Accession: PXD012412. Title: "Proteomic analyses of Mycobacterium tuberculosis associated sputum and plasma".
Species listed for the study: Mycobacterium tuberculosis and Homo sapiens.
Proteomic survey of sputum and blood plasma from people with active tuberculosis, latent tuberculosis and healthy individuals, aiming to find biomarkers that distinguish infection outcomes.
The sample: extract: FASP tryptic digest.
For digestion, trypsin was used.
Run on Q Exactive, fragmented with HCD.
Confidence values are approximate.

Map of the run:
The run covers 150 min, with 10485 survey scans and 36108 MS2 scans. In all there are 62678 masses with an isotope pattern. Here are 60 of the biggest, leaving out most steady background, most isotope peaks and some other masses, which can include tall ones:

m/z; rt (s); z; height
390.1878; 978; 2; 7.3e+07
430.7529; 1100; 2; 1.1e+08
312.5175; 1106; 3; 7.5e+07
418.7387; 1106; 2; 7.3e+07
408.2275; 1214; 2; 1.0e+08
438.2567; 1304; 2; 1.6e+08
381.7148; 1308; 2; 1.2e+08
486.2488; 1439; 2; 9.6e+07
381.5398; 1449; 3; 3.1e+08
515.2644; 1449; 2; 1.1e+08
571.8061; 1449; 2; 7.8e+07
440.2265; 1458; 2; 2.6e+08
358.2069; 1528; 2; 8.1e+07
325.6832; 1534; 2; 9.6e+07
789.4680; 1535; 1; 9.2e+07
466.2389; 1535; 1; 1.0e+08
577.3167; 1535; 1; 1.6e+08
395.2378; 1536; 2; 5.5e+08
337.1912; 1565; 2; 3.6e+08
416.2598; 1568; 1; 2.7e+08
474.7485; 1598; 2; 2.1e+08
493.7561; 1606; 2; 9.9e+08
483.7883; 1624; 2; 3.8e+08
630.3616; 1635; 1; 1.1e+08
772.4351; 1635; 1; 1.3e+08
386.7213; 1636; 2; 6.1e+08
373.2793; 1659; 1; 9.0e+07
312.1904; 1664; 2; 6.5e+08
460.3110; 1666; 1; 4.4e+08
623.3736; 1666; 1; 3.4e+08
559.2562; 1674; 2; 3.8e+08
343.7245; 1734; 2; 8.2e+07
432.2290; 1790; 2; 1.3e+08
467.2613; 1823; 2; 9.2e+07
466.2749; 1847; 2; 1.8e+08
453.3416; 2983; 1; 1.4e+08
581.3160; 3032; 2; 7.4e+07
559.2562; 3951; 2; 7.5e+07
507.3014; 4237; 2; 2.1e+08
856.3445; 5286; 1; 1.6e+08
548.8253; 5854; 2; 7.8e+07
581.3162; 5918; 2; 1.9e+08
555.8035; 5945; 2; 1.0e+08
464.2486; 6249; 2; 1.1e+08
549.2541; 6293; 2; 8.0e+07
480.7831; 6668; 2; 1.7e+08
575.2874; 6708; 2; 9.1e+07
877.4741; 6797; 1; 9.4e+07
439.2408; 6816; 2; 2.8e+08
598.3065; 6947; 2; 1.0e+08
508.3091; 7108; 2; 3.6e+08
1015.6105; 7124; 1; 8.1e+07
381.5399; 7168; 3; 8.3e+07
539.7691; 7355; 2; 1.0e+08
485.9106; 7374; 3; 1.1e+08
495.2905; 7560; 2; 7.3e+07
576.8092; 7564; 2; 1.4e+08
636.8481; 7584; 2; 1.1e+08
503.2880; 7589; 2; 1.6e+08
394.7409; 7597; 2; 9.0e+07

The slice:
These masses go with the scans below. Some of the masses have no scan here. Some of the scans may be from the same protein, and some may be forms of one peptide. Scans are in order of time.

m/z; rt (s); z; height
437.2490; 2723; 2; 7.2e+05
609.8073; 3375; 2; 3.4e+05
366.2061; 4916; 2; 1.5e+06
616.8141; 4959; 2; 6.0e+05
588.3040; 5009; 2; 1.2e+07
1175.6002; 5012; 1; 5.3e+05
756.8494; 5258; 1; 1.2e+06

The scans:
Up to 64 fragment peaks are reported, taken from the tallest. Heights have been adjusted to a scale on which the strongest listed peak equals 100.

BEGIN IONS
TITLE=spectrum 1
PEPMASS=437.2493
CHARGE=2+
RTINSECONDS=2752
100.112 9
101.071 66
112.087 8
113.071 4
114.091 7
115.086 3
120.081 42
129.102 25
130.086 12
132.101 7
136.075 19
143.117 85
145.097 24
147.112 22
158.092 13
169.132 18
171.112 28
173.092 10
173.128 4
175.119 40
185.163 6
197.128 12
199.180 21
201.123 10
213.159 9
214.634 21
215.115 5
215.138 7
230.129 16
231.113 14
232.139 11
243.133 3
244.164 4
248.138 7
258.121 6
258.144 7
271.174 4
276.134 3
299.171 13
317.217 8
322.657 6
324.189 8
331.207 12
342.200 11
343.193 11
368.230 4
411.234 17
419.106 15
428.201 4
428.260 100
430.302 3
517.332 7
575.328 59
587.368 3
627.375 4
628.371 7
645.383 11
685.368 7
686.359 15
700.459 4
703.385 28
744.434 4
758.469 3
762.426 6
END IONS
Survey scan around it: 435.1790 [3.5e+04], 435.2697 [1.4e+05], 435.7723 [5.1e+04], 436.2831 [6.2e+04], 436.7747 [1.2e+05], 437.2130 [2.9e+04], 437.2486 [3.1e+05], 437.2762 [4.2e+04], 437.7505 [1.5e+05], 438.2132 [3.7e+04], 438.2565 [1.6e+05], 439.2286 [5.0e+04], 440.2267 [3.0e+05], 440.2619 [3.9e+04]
Call: GLQFPVGR
Assignment confidence: 99%
From: Histone H2AX (H2AX, P16104) (or a close relative)
Matched peaks: [(428.26, "y4"), (143.12, "a2"), (101.07, "immonium Q"), (575.33, "y5"), (120.08, "immonium F"), (175.12, "y1"), (171.11, "b2"), (703.39, "y6"), (214.63, "y4(2+)"), (169.13, "int PV-CO"), (411.23, "y4-NH3"), (686.36, "y6-NH3"), (158.09, "y1-NH3"), (299.17, "b3"), (197.13, "int PV"), (331.21, "y3"), (232.14, "y2"), (112.09, "immonium R-NH3"), (248.14, "int QF-CO"), (215.12, "y2-NH3"), (271.17, "a3"), (276.13, "int QF")]

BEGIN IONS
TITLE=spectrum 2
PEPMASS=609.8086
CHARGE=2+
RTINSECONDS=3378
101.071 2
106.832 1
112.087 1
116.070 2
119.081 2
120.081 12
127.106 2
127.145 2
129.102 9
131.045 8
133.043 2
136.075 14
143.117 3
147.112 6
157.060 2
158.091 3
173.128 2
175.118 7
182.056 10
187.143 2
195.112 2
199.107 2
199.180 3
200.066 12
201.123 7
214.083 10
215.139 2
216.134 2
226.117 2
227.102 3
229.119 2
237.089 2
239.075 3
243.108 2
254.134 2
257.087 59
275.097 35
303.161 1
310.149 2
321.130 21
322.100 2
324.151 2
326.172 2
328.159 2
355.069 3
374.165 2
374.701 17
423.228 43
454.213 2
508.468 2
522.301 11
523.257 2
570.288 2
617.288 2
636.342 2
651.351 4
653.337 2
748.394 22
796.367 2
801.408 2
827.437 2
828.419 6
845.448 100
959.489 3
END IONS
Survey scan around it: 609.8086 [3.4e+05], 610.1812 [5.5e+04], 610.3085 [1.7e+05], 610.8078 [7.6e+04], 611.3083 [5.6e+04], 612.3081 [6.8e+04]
Call: [+43.0058]-SSGVPPEVFTR
Assignment confidence: 90%
From: Cathepsin G (CTSG, P08311)
Matched peaks: [(845.45, "y7"), (257.09, "b3-H2O"), (275.10, "b3"), (748.39, "y6"), (374.70, "y6(2+)"), (120.08, "immonium F"), (200.07, "b2-H2O"), (522.30, "y4"), (131.05, "b1"), (175.12, "y1"), (201.12, "int EV-CO"), (828.42, "y7-NH3"), (227.10, "int PE"), (158.09, "y1-NH3"), (324.15, "int PPE"), (374.17, "b4"), (195.11, "int PP"), (326.17, "y5(2+)"), (199.11, "int PE-CO"), (570.29, "int PPEVF"), (827.44, "y7-H2O"), (229.12, "int EV"), (112.09, "immonium R-NH3")]

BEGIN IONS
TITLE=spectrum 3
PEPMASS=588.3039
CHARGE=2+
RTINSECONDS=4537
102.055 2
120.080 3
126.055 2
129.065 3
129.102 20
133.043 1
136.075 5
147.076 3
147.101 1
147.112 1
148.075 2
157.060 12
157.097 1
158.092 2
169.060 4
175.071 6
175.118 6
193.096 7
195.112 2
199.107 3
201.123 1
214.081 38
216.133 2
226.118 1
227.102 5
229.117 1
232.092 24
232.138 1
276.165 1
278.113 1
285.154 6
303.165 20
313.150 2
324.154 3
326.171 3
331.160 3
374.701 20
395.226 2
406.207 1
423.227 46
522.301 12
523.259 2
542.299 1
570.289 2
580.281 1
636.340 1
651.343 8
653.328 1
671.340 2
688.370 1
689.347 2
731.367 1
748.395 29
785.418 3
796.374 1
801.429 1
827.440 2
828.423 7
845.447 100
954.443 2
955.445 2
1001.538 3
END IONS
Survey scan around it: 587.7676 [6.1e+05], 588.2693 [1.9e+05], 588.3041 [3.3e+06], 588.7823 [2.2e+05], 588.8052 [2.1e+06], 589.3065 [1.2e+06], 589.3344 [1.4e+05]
Compared with scan 2, this peptide measures about 43.01 Da lighter. The peaks in common include that scan's y1, y4, y6, y6(2+) and y7. Shifted by that mass: that scan's b3 to 232.09, b4 to 331.16.
Call: SSGVPPEVFTR
Assignment confidence: 99%
From: Cathepsin G (CTSG, P08311)
Matched peaks: [(845.45, "y7"), (214.08, "b3-H2O"), (748.40, "y6"), (232.09, "b3"), (374.70, "y6(2+)"), (129.10, "int GV-CO"), (303.17, "a4"), (157.06, "b2-H2O"), (522.30, "y4"), (651.34, "y5"), (828.42, "y7-NH3"), (175.12, "y1"), (175.07, "b2"), (227.10, "int PE"), (147.08, "a2"), (331.16, "b4"), (324.15, "int PPE"), (120.08, "immonium F"), (1001.54, "y9"), (326.17, "int PEV"), (199.11, "int PE-CO"), (827.44, "y7-H2O"), (570.29, "int PPEVF"), (102.06, "immonium E"), (671.34, "int PPEVFT"), (313.15, "b4-H2O"), (158.09, "y1-NH3"), (195.11, "int PP"), (229.12, "int EV"), (731.37, "y6-NH3"), (276.17, "y2"), (201.12, "int EV-CO"), (406.21, "y3-NH3"), (157.10, "int GV")]

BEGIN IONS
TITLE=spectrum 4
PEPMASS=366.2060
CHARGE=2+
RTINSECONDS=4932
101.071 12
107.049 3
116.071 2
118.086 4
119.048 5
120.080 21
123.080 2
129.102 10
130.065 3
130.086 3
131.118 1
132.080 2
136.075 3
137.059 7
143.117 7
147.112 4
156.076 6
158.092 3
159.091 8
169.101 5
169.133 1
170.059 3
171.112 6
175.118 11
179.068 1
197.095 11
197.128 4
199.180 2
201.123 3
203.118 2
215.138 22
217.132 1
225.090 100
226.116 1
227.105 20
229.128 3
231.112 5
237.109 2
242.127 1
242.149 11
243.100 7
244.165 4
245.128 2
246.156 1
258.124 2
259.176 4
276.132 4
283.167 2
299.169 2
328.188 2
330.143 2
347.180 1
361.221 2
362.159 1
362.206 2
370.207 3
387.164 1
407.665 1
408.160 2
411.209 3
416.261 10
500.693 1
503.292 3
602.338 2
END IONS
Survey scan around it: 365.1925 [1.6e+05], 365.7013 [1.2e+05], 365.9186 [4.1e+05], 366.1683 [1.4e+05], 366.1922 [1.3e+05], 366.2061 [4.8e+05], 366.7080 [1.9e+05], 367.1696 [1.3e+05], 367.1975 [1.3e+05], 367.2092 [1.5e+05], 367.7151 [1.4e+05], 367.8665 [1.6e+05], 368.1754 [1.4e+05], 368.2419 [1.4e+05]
Call: AGLQFPV
Assignment confidence: 50%
From: Histone H2AX (H2AX, P16104) (or a close relative), if the peptide is right
Matched peaks: [(215.14, "y2"), (120.08, "immonium F"), (101.07, "a2"), (242.15, "b3"), (118.09, "y1"), (197.13, "y2-H2O"), (370.21, "b4"), (362.21, "y3")]

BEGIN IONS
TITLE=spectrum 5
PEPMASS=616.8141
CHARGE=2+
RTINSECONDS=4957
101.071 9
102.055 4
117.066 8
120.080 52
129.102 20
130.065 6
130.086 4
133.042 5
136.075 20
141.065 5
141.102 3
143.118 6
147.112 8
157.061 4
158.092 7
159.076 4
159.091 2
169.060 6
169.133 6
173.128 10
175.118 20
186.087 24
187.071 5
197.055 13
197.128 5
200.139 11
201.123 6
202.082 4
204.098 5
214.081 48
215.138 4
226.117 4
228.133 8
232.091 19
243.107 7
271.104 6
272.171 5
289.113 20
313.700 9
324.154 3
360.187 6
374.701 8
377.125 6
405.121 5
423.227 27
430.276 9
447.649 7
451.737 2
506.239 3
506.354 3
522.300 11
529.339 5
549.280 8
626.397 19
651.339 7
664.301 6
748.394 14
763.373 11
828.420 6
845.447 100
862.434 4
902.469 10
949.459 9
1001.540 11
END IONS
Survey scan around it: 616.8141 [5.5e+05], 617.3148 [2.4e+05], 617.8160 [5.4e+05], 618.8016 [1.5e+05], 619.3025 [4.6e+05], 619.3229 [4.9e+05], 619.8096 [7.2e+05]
Relative to scan 3, the neutral mass is about 57.02 Da heavier. Shared peaks include that scan's y1, y4, y5, y6, y6(2+), y7 and y9. Moved by the same mass: scan 3's b2 to 232.09, b3 to 289.11.
Call: [+57.0215]-SSGVPPEVFTR
Assignment confidence: 70%
From: Cathepsin G (CTSG, P08311), if the peptide is right
Matched peaks: [(845.45, "y7"), (120.08, "immonium F"), (214.08, "b2-H2O"), (175.12, "y1"), (289.11, "b3"), (232.09, "b2"), (748.39, "y6"), (1001.54, "y9"), (522.30, "y4"), (374.70, "y6(2+)"), (117.07, "a1"), (651.34, "y5"), (158.09, "y1-NH3"), (828.42, "y7-NH3"), (271.10, "b3-H2O"), (169.13, "int VP-CO"), (204.10, "a2"), (197.13, "int VP"), (102.06, "immonium E"), (324.15, "int PPE")]

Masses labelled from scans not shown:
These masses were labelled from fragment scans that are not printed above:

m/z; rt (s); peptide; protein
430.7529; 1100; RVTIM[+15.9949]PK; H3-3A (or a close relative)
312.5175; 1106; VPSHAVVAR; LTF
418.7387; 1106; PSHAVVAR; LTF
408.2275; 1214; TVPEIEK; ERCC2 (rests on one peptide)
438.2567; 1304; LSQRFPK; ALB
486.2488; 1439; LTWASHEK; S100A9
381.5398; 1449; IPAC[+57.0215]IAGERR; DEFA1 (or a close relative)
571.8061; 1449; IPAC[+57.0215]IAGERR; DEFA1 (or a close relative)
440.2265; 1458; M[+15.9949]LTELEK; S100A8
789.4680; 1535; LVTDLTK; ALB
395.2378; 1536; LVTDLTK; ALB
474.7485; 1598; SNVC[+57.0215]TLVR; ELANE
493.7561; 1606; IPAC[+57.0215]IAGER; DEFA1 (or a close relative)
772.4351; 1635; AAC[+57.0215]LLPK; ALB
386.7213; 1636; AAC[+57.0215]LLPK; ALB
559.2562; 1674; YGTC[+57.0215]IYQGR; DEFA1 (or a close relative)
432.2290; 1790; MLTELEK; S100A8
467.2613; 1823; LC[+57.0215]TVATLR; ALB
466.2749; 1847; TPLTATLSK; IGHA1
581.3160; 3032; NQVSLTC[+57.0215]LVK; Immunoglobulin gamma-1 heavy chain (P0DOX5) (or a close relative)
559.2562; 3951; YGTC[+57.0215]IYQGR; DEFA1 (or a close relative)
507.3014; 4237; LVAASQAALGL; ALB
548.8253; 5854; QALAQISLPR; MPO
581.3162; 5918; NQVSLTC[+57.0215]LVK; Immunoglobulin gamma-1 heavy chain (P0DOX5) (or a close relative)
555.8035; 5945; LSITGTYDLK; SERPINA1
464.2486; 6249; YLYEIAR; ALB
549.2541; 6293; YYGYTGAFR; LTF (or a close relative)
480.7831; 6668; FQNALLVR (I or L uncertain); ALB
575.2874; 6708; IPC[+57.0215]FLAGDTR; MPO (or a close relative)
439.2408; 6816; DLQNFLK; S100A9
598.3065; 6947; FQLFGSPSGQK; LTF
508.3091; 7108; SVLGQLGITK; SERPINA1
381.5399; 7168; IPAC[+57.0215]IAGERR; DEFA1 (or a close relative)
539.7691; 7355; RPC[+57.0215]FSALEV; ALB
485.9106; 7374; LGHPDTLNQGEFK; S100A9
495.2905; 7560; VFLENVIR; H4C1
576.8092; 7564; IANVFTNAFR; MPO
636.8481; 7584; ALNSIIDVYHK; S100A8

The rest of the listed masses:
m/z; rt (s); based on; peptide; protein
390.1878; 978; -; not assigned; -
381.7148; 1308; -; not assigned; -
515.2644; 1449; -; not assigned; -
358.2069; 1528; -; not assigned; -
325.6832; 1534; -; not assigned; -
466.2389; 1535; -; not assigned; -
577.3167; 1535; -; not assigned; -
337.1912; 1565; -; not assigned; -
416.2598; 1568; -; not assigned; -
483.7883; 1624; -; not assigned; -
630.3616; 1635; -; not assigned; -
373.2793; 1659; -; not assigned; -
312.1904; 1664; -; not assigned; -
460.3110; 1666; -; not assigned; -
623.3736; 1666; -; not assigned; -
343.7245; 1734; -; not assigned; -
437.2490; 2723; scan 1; GLQFPVGR; H2AX (or a close relative)
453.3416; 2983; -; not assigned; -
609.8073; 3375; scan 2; [+43.0058]-SSGVPPEVFTR; CTSG
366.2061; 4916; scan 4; AGLQFPV (only a guess); H2AX (or a close relative), if the peptide is right
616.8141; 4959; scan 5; [+57.0215]-SSGVPPEVFTR (uncertain); CTSG, if the peptide is right
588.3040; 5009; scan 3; SSGVPPEVFTR; CTSG
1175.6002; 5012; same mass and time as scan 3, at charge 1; SSGVPPEVFTR; CTSG
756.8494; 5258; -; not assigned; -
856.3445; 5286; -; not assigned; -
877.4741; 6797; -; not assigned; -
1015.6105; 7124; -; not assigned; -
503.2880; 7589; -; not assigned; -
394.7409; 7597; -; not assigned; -